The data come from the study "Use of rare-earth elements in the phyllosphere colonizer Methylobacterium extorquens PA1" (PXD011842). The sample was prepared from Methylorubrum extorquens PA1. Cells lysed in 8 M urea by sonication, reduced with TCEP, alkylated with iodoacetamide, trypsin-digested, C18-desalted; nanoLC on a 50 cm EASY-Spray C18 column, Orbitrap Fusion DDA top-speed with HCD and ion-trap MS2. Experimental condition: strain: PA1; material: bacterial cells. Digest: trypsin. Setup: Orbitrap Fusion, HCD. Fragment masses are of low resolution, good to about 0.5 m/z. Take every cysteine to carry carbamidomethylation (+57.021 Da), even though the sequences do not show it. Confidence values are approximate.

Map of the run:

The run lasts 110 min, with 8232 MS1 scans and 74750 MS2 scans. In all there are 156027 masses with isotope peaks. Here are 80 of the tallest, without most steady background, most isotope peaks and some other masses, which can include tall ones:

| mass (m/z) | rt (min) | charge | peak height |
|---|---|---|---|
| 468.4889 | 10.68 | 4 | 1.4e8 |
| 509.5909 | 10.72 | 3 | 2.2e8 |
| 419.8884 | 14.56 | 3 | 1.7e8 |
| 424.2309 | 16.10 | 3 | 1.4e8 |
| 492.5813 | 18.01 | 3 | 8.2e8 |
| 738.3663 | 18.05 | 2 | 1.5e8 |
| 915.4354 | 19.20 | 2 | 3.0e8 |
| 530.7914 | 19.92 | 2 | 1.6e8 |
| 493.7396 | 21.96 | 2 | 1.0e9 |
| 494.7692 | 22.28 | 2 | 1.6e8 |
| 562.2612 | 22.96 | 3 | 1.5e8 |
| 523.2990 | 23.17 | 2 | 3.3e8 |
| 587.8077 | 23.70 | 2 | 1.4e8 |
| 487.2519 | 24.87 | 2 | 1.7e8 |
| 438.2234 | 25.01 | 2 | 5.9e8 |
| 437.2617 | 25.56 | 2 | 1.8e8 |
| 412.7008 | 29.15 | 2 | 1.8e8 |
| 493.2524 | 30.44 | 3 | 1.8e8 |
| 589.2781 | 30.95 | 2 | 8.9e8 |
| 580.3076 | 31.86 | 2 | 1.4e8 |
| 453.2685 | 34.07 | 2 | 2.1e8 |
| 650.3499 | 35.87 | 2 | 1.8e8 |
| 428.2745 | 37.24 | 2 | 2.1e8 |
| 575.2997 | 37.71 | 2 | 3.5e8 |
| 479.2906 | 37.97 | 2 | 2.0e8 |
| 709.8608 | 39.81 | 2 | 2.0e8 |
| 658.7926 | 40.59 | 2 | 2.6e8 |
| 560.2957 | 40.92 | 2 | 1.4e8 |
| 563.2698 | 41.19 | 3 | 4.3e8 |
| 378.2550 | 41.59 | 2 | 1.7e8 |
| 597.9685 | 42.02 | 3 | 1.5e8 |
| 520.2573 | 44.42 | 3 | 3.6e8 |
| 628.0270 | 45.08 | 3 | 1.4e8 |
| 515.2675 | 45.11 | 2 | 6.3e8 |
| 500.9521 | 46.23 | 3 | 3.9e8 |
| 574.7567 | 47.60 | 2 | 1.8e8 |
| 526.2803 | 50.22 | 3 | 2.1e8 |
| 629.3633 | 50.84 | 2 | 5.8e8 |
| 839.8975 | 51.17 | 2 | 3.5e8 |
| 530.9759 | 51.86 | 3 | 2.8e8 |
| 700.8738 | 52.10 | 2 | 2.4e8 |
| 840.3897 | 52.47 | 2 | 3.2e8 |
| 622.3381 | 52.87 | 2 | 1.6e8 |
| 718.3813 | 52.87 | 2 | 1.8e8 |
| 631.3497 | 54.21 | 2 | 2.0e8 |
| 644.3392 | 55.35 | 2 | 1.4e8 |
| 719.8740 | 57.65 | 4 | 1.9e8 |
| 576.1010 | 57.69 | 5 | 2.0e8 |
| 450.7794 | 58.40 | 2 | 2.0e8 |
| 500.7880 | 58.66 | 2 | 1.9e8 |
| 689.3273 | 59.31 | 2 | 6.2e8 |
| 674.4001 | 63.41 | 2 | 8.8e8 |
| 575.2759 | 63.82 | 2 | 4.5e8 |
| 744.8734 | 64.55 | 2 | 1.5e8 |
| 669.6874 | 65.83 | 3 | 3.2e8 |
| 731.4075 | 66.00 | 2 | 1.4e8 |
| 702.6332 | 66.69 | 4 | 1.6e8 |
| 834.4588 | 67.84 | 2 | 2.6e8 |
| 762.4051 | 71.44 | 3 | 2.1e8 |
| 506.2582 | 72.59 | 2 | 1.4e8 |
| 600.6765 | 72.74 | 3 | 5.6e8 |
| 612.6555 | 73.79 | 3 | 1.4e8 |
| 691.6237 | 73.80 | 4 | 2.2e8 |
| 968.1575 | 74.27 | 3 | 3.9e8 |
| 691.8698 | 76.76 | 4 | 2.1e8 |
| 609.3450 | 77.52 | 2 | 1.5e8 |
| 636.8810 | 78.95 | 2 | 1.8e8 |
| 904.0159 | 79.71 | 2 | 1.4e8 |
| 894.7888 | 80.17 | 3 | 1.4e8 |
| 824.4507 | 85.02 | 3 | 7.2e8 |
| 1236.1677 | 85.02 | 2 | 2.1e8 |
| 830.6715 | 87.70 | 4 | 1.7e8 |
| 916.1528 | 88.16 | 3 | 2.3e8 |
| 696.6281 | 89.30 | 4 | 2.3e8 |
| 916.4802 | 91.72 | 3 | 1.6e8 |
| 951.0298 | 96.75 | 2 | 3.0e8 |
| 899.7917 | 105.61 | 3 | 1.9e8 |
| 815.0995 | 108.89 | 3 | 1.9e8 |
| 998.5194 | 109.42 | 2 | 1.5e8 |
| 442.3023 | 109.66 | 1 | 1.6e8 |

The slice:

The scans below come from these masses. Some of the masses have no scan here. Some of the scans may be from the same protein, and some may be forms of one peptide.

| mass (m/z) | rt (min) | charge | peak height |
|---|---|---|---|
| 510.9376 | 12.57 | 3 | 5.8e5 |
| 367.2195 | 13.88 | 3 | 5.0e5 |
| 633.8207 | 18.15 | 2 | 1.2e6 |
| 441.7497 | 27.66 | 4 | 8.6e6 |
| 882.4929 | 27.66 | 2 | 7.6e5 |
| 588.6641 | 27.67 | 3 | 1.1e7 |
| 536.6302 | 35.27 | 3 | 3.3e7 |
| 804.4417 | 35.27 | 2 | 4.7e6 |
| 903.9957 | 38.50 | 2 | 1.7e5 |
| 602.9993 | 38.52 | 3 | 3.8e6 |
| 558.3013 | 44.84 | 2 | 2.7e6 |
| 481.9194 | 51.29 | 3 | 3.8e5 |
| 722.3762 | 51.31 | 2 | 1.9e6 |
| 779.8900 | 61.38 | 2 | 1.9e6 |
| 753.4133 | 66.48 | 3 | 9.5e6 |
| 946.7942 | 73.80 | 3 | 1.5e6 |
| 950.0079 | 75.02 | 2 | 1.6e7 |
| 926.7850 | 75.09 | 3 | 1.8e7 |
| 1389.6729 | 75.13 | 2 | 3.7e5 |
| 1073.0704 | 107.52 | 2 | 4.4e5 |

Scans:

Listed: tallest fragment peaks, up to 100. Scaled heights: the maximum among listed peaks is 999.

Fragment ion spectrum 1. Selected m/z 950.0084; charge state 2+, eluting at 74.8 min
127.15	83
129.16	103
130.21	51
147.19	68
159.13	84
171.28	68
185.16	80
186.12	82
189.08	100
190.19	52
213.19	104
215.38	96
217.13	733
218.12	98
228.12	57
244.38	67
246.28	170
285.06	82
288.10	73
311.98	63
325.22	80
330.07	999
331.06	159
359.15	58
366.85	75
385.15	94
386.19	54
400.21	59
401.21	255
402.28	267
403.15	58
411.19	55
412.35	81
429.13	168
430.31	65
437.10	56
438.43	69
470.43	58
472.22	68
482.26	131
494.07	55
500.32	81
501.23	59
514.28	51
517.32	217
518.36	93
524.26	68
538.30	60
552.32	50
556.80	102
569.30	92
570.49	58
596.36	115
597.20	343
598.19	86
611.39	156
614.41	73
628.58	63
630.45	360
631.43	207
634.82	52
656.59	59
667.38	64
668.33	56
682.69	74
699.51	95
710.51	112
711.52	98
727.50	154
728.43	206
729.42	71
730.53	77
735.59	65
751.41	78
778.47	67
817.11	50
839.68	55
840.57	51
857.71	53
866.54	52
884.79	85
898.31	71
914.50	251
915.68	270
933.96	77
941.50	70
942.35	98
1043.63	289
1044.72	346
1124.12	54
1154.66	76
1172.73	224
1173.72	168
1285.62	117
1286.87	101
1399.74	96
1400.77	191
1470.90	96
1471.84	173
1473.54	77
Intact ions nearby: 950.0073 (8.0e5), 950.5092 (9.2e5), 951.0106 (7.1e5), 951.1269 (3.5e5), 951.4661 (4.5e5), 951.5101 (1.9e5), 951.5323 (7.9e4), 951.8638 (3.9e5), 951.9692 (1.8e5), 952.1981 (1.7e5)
Peptide: SELVANLEEGQVIDGVVK
Match confidence: very high
Assignments:
  129.16 y(1)-H2O
  147.19 y(1)
  189.08 a(2)
  217.13 b(2)
  228.12 y(2)-H2O
  246.28 y(2)
  330.07 b(3)
  401.21 a(4)
  402.28 y(4)
  403.15 y(4)+i
  411.19 b(4)-H2O
  429.13 b(4)
  430.31 b(4)+i
  472.22 a(5)
  482.26 b(5)-H2O
  500.32 b(5)
  517.32 y(5)
  518.36 y(5)+i
  596.36 b(6)-H2O
  597.20 b(6)-NH3
  598.19 b(6)-NH3+i
  614.41 b(6)
  630.45 y(6)
  699.51 a(7)
  710.51 b(7)-NH3
  727.50 b(7)
  857.71 y(8)
  914.50 y(9)
  1043.63 y(10)
  1154.66 y(11)-H2O
  1172.73 y(11)
  1173.72 y(11)+i
  1285.62 y(12)
  1399.74 y(13)
  1470.90 y(14)

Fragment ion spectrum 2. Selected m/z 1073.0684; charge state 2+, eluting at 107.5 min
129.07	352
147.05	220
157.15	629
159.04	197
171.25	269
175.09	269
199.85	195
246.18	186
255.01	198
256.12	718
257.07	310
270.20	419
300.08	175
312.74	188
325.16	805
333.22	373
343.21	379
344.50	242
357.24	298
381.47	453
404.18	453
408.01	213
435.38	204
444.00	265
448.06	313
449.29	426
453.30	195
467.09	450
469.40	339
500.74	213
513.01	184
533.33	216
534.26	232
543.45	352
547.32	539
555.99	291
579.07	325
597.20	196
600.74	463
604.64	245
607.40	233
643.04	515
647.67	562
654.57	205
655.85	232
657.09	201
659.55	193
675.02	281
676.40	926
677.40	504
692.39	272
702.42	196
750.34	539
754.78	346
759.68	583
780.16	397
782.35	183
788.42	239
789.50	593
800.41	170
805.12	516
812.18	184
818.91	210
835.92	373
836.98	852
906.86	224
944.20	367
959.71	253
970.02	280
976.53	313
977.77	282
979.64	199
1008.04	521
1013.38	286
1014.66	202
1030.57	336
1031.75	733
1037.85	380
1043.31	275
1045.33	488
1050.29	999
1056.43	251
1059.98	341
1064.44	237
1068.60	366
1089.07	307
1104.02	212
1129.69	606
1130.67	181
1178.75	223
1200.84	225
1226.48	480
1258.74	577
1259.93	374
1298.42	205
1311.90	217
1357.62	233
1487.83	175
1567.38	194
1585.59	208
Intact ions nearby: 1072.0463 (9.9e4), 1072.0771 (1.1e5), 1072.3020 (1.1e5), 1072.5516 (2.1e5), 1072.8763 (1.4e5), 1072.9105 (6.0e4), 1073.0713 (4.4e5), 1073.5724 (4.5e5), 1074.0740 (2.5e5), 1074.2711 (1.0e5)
Peptide: (+43.01)-IVSTSQEVEVQILEVDSVK
Match confidence: high
Assignments:
  129.07 a(1) or y(1)-H2O
  147.05 y(1)
  157.15 b(1)
  246.18 y(2)
  256.12 b(2)
  325.16 b(3)-H2O
  333.22 y(3)
  343.21 b(3)
  547.32 y(5)
  676.40 y(6)
  677.40 y(6)+i
  788.42 b(7)
  789.50 y(7)
  1030.57 y(9)
  1064.44 precursor-H2O²⁺
  1129.69 y(10)
  1130.67 y(10)+i
  1258.74 y(11)
  1259.93 y(11)+i

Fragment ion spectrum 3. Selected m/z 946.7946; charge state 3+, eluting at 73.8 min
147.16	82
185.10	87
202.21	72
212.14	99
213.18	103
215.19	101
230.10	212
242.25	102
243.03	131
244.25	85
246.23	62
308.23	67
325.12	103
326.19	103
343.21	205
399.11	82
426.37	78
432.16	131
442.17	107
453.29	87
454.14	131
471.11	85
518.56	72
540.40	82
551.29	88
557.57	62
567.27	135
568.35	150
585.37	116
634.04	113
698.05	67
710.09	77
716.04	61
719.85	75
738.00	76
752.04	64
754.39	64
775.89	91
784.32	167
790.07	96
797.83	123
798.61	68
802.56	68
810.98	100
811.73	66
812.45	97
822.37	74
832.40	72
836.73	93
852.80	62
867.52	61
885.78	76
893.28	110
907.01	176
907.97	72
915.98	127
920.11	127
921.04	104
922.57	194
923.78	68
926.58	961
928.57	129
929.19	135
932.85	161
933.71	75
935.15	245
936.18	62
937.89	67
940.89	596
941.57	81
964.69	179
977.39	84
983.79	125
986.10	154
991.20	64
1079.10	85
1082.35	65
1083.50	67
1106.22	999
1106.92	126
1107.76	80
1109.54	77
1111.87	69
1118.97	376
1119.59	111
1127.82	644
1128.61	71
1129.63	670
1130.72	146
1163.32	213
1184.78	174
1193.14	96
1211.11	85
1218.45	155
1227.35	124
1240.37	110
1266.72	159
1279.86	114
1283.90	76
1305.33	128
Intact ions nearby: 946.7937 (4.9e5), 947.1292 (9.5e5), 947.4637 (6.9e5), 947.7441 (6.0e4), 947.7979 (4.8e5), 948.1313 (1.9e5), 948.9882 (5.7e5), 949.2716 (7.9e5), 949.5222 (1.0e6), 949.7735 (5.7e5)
Peptide: QTLQNPWDAFAEK(+43.01)HPVGSEVEGEVK
Match confidence: moderate
Assignments:
  147.16 y(1)
  202.21 a(2)
  212.14 b(2)-H2O
  230.10 b(2)
  246.23 y(2)
  343.21 b(3)
  432.16 y(4)
  453.29 b(4)-H2O
  567.27 b(5)-H2O
  585.37 b(5)
  634.04 y(12)²⁺
  893.28 y(16)²⁺
  928.57 y(17)²⁺
  940.89 precursor-H2O³⁺
  986.10 y(18)²⁺
  1079.10 y(19)²⁺
  1127.82 y(20)²⁺
  1129.63 y(11)
  1130.72 y(11)+i
  1184.78 y(21)²⁺
  1266.72 y(12)
  1305.33 y(23)²⁺

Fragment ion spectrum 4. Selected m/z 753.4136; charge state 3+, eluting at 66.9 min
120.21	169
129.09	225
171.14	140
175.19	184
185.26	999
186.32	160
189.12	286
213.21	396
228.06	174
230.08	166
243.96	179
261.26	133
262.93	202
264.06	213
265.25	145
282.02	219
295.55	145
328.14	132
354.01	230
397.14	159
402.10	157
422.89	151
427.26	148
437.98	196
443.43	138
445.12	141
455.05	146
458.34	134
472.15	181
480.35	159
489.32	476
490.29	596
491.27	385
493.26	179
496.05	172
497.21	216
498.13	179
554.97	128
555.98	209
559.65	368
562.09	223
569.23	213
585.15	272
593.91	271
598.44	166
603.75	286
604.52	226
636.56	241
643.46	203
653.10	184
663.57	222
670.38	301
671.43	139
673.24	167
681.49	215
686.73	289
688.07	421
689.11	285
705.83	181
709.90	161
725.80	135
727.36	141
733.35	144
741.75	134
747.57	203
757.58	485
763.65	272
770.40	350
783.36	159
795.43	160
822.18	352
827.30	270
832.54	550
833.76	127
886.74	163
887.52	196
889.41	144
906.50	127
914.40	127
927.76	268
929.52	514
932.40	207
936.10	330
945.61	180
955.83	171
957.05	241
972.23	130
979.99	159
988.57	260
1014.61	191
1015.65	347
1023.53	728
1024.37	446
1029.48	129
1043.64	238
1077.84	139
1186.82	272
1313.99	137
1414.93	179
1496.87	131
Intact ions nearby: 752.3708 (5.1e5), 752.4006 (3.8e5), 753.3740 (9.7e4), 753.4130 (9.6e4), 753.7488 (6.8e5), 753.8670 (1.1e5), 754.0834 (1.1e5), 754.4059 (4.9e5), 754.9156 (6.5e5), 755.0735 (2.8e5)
Peptide: IVSTSQEVEVQILEVDSVKR
Match confidence: very high
Assignments:
  175.19 y(1)
  185.26 a(2)
  213.21 b(2)
  489.32 y(4)
  593.91 y(10)²⁺
  598.44 b(6)-H2O
  643.46 y(11)²⁺
  727.36 b(7)-H2O
  747.57 precursor-H2O³⁺
  757.58 y(13)²⁺
  822.18 y(14)²⁺
  832.54 y(7)
  945.61 y(8)
  979.99 y(17)²⁺
  1023.53 y(18)²⁺
  1186.82 y(10)
  1414.93 y(12)

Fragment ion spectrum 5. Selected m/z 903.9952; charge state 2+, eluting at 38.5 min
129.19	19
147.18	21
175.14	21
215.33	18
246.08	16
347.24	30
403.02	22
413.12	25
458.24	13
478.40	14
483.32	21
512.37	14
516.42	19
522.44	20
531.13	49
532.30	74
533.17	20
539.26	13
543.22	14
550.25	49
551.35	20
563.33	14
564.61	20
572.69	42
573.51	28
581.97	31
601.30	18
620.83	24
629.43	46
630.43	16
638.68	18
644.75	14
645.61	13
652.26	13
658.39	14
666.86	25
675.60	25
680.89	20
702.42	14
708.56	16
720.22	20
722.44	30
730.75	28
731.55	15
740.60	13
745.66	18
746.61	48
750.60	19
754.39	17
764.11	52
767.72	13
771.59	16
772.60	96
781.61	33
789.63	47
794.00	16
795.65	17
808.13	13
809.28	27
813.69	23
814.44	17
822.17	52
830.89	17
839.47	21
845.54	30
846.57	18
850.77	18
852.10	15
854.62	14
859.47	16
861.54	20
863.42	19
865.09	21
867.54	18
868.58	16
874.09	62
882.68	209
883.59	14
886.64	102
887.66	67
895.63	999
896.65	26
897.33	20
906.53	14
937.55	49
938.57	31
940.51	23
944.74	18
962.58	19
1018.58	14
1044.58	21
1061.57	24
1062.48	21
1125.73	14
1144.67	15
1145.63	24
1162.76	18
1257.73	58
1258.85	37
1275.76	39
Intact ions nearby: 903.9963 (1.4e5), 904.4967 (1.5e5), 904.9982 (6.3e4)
Peptide: (+43.01)-RVNHPSEVVTIGQTVK
Match confidence: low
Assignments:
  147.18 y(1)
  347.24 y(3)
  413.12 b(3)
  550.25 b(4)
  551.35 b(4)+i
  746.61 y(7)
  772.60 b(14)-H2O²⁺
  845.54 y(8)
  846.57 y(8)+i
  1044.58 b(9)-NH3
  1061.57 b(9)
  1145.63 b(10)-NH3
  1275.76 b(11)

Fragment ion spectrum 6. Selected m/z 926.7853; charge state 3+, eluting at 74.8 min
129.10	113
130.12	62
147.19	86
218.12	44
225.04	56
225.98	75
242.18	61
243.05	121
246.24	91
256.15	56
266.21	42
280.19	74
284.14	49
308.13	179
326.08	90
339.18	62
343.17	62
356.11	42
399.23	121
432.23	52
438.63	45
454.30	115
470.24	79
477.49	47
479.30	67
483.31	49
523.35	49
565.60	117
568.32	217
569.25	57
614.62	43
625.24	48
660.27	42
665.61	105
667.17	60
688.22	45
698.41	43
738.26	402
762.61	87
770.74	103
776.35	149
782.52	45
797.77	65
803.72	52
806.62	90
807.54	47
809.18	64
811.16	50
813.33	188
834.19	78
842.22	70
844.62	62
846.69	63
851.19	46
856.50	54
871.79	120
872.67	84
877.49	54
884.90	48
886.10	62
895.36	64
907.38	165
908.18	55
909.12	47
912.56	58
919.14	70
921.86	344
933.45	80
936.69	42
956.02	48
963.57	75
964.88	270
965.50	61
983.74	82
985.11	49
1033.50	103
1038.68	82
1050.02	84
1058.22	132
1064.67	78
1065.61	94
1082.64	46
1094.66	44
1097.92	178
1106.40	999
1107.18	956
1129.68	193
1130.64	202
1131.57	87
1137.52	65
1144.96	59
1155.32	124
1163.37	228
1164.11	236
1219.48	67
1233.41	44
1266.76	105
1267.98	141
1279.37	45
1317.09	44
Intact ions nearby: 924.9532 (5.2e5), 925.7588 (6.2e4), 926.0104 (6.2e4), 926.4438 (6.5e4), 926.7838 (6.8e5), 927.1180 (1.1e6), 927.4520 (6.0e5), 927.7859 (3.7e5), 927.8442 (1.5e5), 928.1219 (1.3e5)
Peptide: (-17.03)-QTLQNPWDAFAEKHPVGSEVEGEVK
Match confidence: very high
Assignments:
  129.10 y(1)-H2O
  147.19 y(1)
  246.24 y(2)
  308.13 b(3)-H2O
  326.08 b(3)
  432.23 y(4)
  454.30 b(4)
  565.60 y(11)²⁺
  568.32 b(5)
  569.25 b(5)+i
  665.61 b(6)
  762.61 y(14)²⁺
  871.79 y(16)²⁺
  907.38 y(17)²⁺
  933.45 y(9)
  964.88 y(18)²⁺
  1106.40 y(20)²⁺
  1129.68 y(11)
  1163.37 y(21)²⁺
  1266.76 y(12)

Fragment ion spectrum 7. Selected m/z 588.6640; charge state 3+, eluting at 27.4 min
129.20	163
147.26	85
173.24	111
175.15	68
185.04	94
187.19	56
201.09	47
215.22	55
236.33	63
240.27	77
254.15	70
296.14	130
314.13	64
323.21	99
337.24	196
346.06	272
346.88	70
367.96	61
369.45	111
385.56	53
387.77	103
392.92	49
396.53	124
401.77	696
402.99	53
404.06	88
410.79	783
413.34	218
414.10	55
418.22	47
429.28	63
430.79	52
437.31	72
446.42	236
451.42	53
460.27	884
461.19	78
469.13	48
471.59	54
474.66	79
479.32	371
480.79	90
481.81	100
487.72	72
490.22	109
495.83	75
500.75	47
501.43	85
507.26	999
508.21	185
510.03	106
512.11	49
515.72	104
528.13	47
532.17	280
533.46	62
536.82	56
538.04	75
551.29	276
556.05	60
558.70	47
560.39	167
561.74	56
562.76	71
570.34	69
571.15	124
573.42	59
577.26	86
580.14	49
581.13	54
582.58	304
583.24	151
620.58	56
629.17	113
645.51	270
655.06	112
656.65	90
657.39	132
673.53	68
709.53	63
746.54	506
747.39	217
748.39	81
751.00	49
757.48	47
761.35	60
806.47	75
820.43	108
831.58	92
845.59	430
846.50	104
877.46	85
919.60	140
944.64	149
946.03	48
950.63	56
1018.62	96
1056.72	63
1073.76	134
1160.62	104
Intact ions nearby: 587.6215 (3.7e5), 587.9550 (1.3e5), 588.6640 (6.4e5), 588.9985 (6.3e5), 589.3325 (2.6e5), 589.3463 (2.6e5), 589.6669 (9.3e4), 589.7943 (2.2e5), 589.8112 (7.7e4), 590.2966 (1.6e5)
Peptide: RVNHPSEVVTIGQTVK
Match confidence: very high
Assignments:
  129.20 a(1) or y(1)-H2O
  147.26 y(1)
  410.79 b(7)²⁺
  460.27 b(8)²⁺
  479.32 a(4)
  507.26 b(4) or b(14)³⁺
  510.03 b(9)²⁺
  560.39 b(10)²⁺
  581.13 y(11)²⁺
  582.58 precursor-H2O³⁺
  645.51 y(6)
  709.53 b(13)²⁺
  746.54 y(7)
  747.39 y(7)+i
  820.43 b(7)
  845.59 y(8)
  846.50 y(8)+i
  919.60 b(8)
  944.64 y(9)
  1018.62 b(9)
  1056.72 y(10)-NH3
  1073.76 y(10)
  1160.62 y(11)

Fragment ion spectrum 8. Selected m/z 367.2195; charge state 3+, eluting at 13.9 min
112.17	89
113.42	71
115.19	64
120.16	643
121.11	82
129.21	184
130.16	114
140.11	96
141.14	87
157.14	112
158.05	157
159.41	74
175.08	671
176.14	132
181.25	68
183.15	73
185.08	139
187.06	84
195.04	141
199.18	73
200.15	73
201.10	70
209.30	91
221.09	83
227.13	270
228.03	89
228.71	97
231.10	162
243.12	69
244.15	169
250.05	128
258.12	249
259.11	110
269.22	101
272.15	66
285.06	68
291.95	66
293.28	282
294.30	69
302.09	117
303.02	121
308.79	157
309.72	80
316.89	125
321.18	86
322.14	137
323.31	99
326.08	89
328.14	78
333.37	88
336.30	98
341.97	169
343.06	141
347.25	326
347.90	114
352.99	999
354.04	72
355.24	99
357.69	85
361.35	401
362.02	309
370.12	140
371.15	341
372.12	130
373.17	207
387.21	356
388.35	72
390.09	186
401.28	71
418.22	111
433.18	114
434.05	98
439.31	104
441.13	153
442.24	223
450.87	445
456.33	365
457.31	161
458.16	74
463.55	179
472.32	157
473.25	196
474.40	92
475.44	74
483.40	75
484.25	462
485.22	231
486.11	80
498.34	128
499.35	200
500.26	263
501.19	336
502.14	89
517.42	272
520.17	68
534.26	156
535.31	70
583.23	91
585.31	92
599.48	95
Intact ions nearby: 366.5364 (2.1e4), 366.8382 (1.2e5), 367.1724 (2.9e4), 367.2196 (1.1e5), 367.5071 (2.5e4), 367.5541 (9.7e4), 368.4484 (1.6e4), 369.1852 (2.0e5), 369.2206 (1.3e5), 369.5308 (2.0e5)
Peptide: (+43.01)-RGNIVVSRR
Match confidence: high
Assignments:
  175.08 y(1)
  200.15 b(1)
  308.79 y(5)²⁺
  341.97 b(6)²⁺
  361.35 precursor-H2O³⁺
  371.15 b(3)
  418.22 y(3)
  450.87 y(8)²⁺
  463.55 b(8)²⁺
  484.25 b(4)
  517.42 y(4)
  583.23 b(5)

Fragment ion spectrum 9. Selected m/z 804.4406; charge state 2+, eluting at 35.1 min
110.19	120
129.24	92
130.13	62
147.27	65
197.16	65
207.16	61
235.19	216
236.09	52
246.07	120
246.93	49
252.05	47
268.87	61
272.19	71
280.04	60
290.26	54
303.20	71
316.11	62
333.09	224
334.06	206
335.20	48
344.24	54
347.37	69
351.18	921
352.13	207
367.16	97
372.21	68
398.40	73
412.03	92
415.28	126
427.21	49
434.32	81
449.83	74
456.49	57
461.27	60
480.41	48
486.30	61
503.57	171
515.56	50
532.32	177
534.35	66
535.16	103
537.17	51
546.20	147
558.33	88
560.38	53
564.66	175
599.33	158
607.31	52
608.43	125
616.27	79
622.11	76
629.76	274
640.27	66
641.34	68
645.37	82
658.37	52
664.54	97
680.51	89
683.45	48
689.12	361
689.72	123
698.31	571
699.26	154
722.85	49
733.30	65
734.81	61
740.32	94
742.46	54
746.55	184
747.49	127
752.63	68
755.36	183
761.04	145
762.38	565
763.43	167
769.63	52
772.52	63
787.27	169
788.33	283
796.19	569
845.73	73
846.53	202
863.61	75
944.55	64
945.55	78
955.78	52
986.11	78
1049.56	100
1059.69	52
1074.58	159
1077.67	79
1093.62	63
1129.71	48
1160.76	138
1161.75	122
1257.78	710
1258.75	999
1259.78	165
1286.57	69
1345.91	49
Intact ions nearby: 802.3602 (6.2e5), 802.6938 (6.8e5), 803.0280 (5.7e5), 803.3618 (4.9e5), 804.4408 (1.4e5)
Compared with scan 7, the neutral mass is about 156.10 Da lighter. The peaks in common include scan 7's y(1), y(6), y(7), y(9) and y(11). Moved by the same mass: that scan's b(8) to 763.43 (b(7) here).
Peptide: VNHPSEVVTIGQTVK
Match confidence: very high
Assignments:
  110.19 Imm-H
  129.24 y(1)-H2O
  147.27 y(1)
  197.16 b(2)-NH3
  347.37 y(3)
  351.18 b(3)
  352.13 b(3)+i
  532.32 y(5)
  645.37 y(6)
  689.12 y(13)-H2O²⁺
  698.31 y(13)²⁺
  746.55 y(7)
  763.43 b(7)
  944.55 y(9)
  945.55 b(9)-H2O
  1059.69 b(10)-NH3
  1160.76 y(11)
  1161.75 y(11)+i
  1257.78 y(12)

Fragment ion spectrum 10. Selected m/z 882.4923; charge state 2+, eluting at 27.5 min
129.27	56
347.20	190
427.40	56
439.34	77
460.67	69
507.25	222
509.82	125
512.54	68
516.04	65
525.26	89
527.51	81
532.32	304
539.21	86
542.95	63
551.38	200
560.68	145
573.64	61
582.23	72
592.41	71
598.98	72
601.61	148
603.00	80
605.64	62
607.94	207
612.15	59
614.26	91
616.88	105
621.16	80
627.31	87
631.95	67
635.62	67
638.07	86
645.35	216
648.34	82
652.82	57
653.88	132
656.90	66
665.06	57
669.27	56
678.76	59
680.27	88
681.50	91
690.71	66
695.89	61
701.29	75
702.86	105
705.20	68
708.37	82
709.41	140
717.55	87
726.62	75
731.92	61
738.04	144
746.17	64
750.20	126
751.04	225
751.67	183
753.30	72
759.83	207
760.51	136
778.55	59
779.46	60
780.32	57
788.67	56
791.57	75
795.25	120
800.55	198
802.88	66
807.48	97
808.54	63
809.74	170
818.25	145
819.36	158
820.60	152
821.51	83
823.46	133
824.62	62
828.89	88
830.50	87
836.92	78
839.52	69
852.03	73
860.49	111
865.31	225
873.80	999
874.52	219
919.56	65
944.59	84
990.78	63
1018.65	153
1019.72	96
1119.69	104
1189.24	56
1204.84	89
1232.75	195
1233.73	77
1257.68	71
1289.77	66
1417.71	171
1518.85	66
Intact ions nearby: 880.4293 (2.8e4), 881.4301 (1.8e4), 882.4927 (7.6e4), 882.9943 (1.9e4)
Same neutral mass as scan 7, in a different charge state and at about the same time. Shared peaks include that scan's b(8), b(9), b(9)²⁺, b(13)²⁺, y(6) and y(9).
Peptide: RVNHPSEVVTIGQTVK
Match confidence: very high
Assignments:
  347.20 y(3)
  507.25 b(4)
  509.82 b(9)²⁺
  532.32 y(5)
  616.88 b(11)²⁺
  627.31 y(6)-H2O
  645.35 y(6)
  709.41 b(13)²⁺
  873.80 precursor-H2O²⁺
  919.56 b(8)
  944.59 y(9)
  1018.65 b(9)
  1019.72 b(9)+i
  1119.69 b(10)
  1232.75 b(11)
  1233.73 b(11)+i
  1257.68 y(12)
  1289.77 b(12)
  1417.71 b(13)
  1518.85 b(14)

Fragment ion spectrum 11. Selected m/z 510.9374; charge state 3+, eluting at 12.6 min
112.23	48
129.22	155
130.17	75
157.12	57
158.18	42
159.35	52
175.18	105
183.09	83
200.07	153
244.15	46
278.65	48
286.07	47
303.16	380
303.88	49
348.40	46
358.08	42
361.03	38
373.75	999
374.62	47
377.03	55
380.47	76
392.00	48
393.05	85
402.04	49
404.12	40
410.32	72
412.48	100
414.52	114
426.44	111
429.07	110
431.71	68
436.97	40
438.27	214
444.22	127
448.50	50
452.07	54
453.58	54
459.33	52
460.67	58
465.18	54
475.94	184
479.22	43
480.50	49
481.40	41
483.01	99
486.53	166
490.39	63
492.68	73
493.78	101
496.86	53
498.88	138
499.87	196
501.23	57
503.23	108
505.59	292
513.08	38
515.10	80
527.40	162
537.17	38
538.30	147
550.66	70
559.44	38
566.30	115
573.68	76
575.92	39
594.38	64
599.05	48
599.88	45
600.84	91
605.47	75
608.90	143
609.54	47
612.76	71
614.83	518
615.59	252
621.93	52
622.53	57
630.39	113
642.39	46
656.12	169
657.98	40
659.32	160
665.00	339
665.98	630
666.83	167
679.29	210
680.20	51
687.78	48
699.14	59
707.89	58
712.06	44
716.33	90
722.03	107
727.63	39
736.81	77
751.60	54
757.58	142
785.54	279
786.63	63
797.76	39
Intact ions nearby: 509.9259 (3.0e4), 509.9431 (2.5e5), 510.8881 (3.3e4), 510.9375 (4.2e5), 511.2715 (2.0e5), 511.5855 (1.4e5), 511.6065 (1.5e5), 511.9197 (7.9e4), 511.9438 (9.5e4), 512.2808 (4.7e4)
Peptide: no confident match

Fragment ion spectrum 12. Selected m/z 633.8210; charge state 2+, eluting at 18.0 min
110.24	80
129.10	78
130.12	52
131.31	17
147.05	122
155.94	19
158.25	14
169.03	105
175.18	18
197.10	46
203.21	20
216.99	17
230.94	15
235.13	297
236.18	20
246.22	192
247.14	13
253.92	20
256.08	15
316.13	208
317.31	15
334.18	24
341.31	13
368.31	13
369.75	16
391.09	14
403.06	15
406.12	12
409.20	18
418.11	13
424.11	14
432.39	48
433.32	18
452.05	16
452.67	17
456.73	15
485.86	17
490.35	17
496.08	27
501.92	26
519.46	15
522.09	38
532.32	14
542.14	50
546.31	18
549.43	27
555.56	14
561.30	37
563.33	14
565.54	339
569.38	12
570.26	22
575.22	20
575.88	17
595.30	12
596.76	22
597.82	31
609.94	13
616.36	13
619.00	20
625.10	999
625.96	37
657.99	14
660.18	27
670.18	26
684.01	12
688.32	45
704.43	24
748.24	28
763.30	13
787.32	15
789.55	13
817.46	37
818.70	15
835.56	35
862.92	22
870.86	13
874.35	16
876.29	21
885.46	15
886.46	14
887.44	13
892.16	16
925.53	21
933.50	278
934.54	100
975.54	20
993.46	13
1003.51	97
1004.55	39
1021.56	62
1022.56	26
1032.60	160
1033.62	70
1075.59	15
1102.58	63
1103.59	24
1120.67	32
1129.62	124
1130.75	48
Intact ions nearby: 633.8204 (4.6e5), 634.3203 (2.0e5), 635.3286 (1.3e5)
Compared with scan 6, the neutral mass is about 1511.71 Da lighter. Recurring here: scan 6's y(1), y(2), y(4), y(9), y(11) and y(11)²⁺.
Peptide: HPVGSEVEGEVK
Match confidence: very high
Assignments:
  129.10 y(1)-H2O
  147.05 y(1)
  235.13 b(2)
  246.22 y(2)
  316.13 b(3)-H2O
  334.18 b(3)
  432.39 y(4)
  433.32 y(4)+i
  561.30 y(5)
  565.54 y(11)²⁺
  625.10 precursor-H2O²⁺
  688.32 b(7)-H2O
  817.46 b(8)-H2O
  835.56 b(8)
  933.50 y(9)
  934.54 y(9)+i
  1003.51 b(10)-H2O
  1004.55 b(10)-H2O+i
  1021.56 b(10)
  1022.56 b(10)+i
  1032.60 y(10)
  1033.62 y(10)+i
  1102.58 b(11)-H2O
  1120.67 b(11)
  1129.62 y(11)
  1130.75 y(11)+i

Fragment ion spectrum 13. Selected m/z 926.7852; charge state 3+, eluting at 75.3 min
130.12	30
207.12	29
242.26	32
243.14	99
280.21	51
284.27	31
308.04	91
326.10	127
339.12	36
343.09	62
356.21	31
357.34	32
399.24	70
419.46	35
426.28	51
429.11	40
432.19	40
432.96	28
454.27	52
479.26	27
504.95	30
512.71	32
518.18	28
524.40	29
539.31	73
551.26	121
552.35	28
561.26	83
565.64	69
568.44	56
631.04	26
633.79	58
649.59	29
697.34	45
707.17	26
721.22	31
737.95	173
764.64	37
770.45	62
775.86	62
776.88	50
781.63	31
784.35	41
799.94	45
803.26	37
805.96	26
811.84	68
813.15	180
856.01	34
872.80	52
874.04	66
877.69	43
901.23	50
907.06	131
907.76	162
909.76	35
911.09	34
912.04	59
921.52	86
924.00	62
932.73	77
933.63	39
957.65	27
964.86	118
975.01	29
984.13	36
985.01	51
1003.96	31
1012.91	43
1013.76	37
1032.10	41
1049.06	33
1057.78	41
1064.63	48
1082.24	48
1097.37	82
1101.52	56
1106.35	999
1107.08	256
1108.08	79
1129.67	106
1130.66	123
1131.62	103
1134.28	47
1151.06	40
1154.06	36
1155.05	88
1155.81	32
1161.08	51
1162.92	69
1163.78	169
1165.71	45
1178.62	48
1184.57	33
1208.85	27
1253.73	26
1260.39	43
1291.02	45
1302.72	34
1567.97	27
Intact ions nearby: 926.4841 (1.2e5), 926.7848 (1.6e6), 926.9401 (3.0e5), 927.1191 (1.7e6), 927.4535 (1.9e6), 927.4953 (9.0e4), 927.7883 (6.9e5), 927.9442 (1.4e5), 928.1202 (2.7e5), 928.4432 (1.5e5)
Same precursor as scan 6 and at about the same time. Shared peaks include scan 6's b(3), b(4), b(5), y(4), y(11), y(17)²⁺, y(18)²⁺ and y(20)²⁺.
Peptide: (-17.03)-QTLQNPWDAFAEKHPVGSEVEGEVK
Match confidence: very high
Assignments:
  308.04 b(3)-H2O
  326.10 b(3)
  432.19 y(4)
  454.27 b(4)
  551.26 b(5)-NH3
  552.35 b(5)-NH3+i
  561.26 y(5)
  568.44 b(5)
  633.79 y(12)²⁺
  737.95 y(20)³⁺
  874.04 b(15)²⁺
  907.06 y(17)²⁺
  964.86 y(18)²⁺
  1097.37 y(20)-H2O²⁺ or y(20)-NH3²⁺
  1106.35 y(20)²⁺
  1129.67 y(11)
  1184.57 b(10)

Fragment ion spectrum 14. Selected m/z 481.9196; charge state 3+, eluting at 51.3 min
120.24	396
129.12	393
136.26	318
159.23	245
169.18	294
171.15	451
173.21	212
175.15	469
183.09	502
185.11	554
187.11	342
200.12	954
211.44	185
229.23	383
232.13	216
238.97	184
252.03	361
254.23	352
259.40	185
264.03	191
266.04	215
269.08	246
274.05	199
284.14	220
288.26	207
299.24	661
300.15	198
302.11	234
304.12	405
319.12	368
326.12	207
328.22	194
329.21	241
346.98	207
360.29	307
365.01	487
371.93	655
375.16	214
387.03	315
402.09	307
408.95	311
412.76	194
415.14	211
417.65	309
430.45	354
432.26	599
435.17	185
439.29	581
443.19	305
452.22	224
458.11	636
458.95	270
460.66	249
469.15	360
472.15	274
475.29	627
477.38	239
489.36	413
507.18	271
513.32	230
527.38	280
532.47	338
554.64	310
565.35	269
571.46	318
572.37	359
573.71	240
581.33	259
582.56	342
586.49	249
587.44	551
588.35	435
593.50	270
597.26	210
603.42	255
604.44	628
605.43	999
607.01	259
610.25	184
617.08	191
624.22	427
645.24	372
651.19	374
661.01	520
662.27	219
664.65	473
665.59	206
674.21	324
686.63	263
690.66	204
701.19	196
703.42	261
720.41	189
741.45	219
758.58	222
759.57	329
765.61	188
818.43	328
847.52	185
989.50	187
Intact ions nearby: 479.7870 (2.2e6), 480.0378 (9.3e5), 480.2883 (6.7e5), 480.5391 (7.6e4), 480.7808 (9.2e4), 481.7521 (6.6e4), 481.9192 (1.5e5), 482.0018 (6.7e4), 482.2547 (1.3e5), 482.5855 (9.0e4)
Peptide: AQVLDVDVEK(+43.01)ER
Match confidence: high
Assignments:
  175.15 y(1)
  200.12 b(2)
  299.24 b(3)
  304.12 y(2)
  475.29 y(3)
  527.38 b(5)
  604.44 y(4)
  703.42 y(5)
  741.45 b(7)
  818.43 y(6)

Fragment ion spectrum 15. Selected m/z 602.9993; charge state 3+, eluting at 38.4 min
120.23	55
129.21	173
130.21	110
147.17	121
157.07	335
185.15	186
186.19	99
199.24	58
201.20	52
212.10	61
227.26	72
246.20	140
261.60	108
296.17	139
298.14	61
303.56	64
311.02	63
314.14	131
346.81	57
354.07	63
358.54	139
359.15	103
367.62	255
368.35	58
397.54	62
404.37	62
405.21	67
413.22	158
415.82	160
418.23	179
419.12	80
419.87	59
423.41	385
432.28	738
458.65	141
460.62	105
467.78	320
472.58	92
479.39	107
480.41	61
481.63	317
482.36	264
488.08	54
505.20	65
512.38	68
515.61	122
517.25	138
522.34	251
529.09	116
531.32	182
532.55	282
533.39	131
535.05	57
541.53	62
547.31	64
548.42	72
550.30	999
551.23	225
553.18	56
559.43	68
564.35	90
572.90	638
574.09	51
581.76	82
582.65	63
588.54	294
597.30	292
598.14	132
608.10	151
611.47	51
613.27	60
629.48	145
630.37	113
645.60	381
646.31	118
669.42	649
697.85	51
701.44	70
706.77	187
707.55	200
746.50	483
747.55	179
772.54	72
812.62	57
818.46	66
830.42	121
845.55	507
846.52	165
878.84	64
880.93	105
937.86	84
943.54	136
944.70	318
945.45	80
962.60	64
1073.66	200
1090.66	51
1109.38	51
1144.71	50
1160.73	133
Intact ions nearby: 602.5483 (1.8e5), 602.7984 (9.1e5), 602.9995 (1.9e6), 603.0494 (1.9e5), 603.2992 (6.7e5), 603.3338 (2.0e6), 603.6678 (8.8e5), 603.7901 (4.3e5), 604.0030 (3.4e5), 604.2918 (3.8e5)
Peptide: (+43.01)-RVNHPSEVVTIGQTVK
Match confidence: low
Assignments:
  147.17 y(1)
  246.20 y(2)
  413.22 b(3)
  423.41 y(8)²⁺
  432.28 b(7)²⁺
  481.63 b(8)²⁺
  522.34 a(4) or b(9)-H2O²⁺
  531.32 b(9)²⁺
  550.30 b(4)
  551.23 b(4)+i
  572.90 b(10)-H2O²⁺
  581.76 b(10)²⁺
  597.30 precursor-H2O³⁺
  629.48 y(12)²⁺ or b(11)-H2O²⁺
  645.60 y(6)
  697.85 y(13)²⁺
  746.50 y(7)
  747.55 y(7)+i
  772.54 b(14)-H2O²⁺
  845.55 y(8)
  846.52 y(8)+i
  944.70 y(9)
  962.60 b(8)
  1073.66 y(10)
  1144.71 b(10)-H2O
  1160.73 y(11)

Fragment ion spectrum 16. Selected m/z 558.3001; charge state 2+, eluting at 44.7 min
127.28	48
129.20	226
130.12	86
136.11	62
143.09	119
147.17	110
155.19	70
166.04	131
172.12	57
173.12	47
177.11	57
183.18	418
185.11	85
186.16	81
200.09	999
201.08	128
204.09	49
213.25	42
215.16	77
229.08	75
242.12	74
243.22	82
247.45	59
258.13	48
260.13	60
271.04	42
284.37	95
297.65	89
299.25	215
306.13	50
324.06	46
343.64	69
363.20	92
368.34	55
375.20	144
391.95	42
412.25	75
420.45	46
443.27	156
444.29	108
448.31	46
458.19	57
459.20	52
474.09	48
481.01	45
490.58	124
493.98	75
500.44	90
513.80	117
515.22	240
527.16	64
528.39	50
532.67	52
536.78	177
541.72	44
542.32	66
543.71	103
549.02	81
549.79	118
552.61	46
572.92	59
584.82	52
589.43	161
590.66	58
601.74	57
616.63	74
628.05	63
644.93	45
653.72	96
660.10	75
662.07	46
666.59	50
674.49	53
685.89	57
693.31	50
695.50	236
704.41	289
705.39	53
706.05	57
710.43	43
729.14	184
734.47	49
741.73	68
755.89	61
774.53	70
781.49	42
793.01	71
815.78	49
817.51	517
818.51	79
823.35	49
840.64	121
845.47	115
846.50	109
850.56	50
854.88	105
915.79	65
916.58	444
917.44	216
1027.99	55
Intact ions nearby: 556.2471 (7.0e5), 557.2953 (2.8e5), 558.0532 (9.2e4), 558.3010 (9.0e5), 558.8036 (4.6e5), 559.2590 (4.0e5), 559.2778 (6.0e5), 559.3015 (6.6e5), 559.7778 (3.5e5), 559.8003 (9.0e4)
Compared with scan 14, the neutral mass is about 328.15 Da lighter. Shared peaks include that scan's b(2) and b(3). Moved by the same mass: scan 14's y(3) to 147.17 (y(1) here), y(5) to 375.20 (y(3) here).
Peptide: AQVLDVDVEK
Match confidence: very high
Assignments:
  129.20 y(1)-H2O
  147.17 y(1)
  172.12 a(2)
  183.18 b(2)-NH3
  200.09 b(2)
  299.25 b(3)
  375.20 y(3)
  412.25 b(4)
  589.43 y(5)
  704.41 y(6)
  705.39 y(6)+i
  817.51 y(7)
  818.51 y(7)+i
  840.64 b(8)
  916.58 y(8)
  917.44 y(8)+i

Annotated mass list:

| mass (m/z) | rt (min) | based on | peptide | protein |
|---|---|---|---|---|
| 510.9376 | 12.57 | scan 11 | unknown | - |
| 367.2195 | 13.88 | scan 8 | (+43.01)-RGNIVVSRR | rpsA |
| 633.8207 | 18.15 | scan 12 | HPVGSEVEGEVK | rpsA |
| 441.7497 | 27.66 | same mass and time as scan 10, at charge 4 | RVNHPSEVVTIGQTVK | rpsA |
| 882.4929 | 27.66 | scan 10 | RVNHPSEVVTIGQTVK | rpsA |
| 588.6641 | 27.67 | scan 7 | RVNHPSEVVTIGQTVK | rpsA |
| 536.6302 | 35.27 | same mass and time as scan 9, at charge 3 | VNHPSEVVTIGQTVK | rpsA |
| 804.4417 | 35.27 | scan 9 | VNHPSEVVTIGQTVK | rpsA |
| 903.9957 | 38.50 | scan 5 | (+43.01)-RVNHPSEVVTIGQTVK (uncertain) | rpsA, if the peptide is right |
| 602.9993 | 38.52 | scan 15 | (+43.01)-RVNHPSEVVTIGQTVK (only a guess) | rpsA, if the peptide is right |
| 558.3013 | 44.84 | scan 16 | AQVLDVDVEK | rpsA |
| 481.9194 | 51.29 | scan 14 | AQVLDVDVEK(+43.01)ER | rpsA |
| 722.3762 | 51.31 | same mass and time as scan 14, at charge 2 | AQVLDVDVEK(+43.01)ER | rpsA |
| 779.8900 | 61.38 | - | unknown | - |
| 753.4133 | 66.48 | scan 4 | IVSTSQEVEVQILEVDSVKR | rpsA |
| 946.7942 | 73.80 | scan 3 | QTLQNPWDAFAEK(+43.01)HPVGSEVEGEVK (uncertain) | rpsA, if the peptide is right |
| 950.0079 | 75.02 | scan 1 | SELVANLEEGQVIDGVVK | rpsA |
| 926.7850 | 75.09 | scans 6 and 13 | (-17.03)-QTLQNPWDAFAEKHPVGSEVEGEVK | rpsA |
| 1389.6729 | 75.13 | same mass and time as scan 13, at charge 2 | (-17.03)-QTLQNPWDAFAEKHPVGSEVEGEVK | rpsA |
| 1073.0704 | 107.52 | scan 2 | (+43.01)-IVSTSQEVEVQILEVDSVK | rpsA |

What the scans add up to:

- Scans 1, 2, 4, 6, 7, 8, 9, 10, 12, 13, 14 and 16: 10 peptides of 30S ribosomal protein S1 (rpsA, A0A1S1P200, Methylorubrum extorquens). These scans cover residues 173-181, 193-210, 237-252, 331-350, 358-382 and 427-438 of its 570 residues. Scans 3, 5 and 15 may belong here too.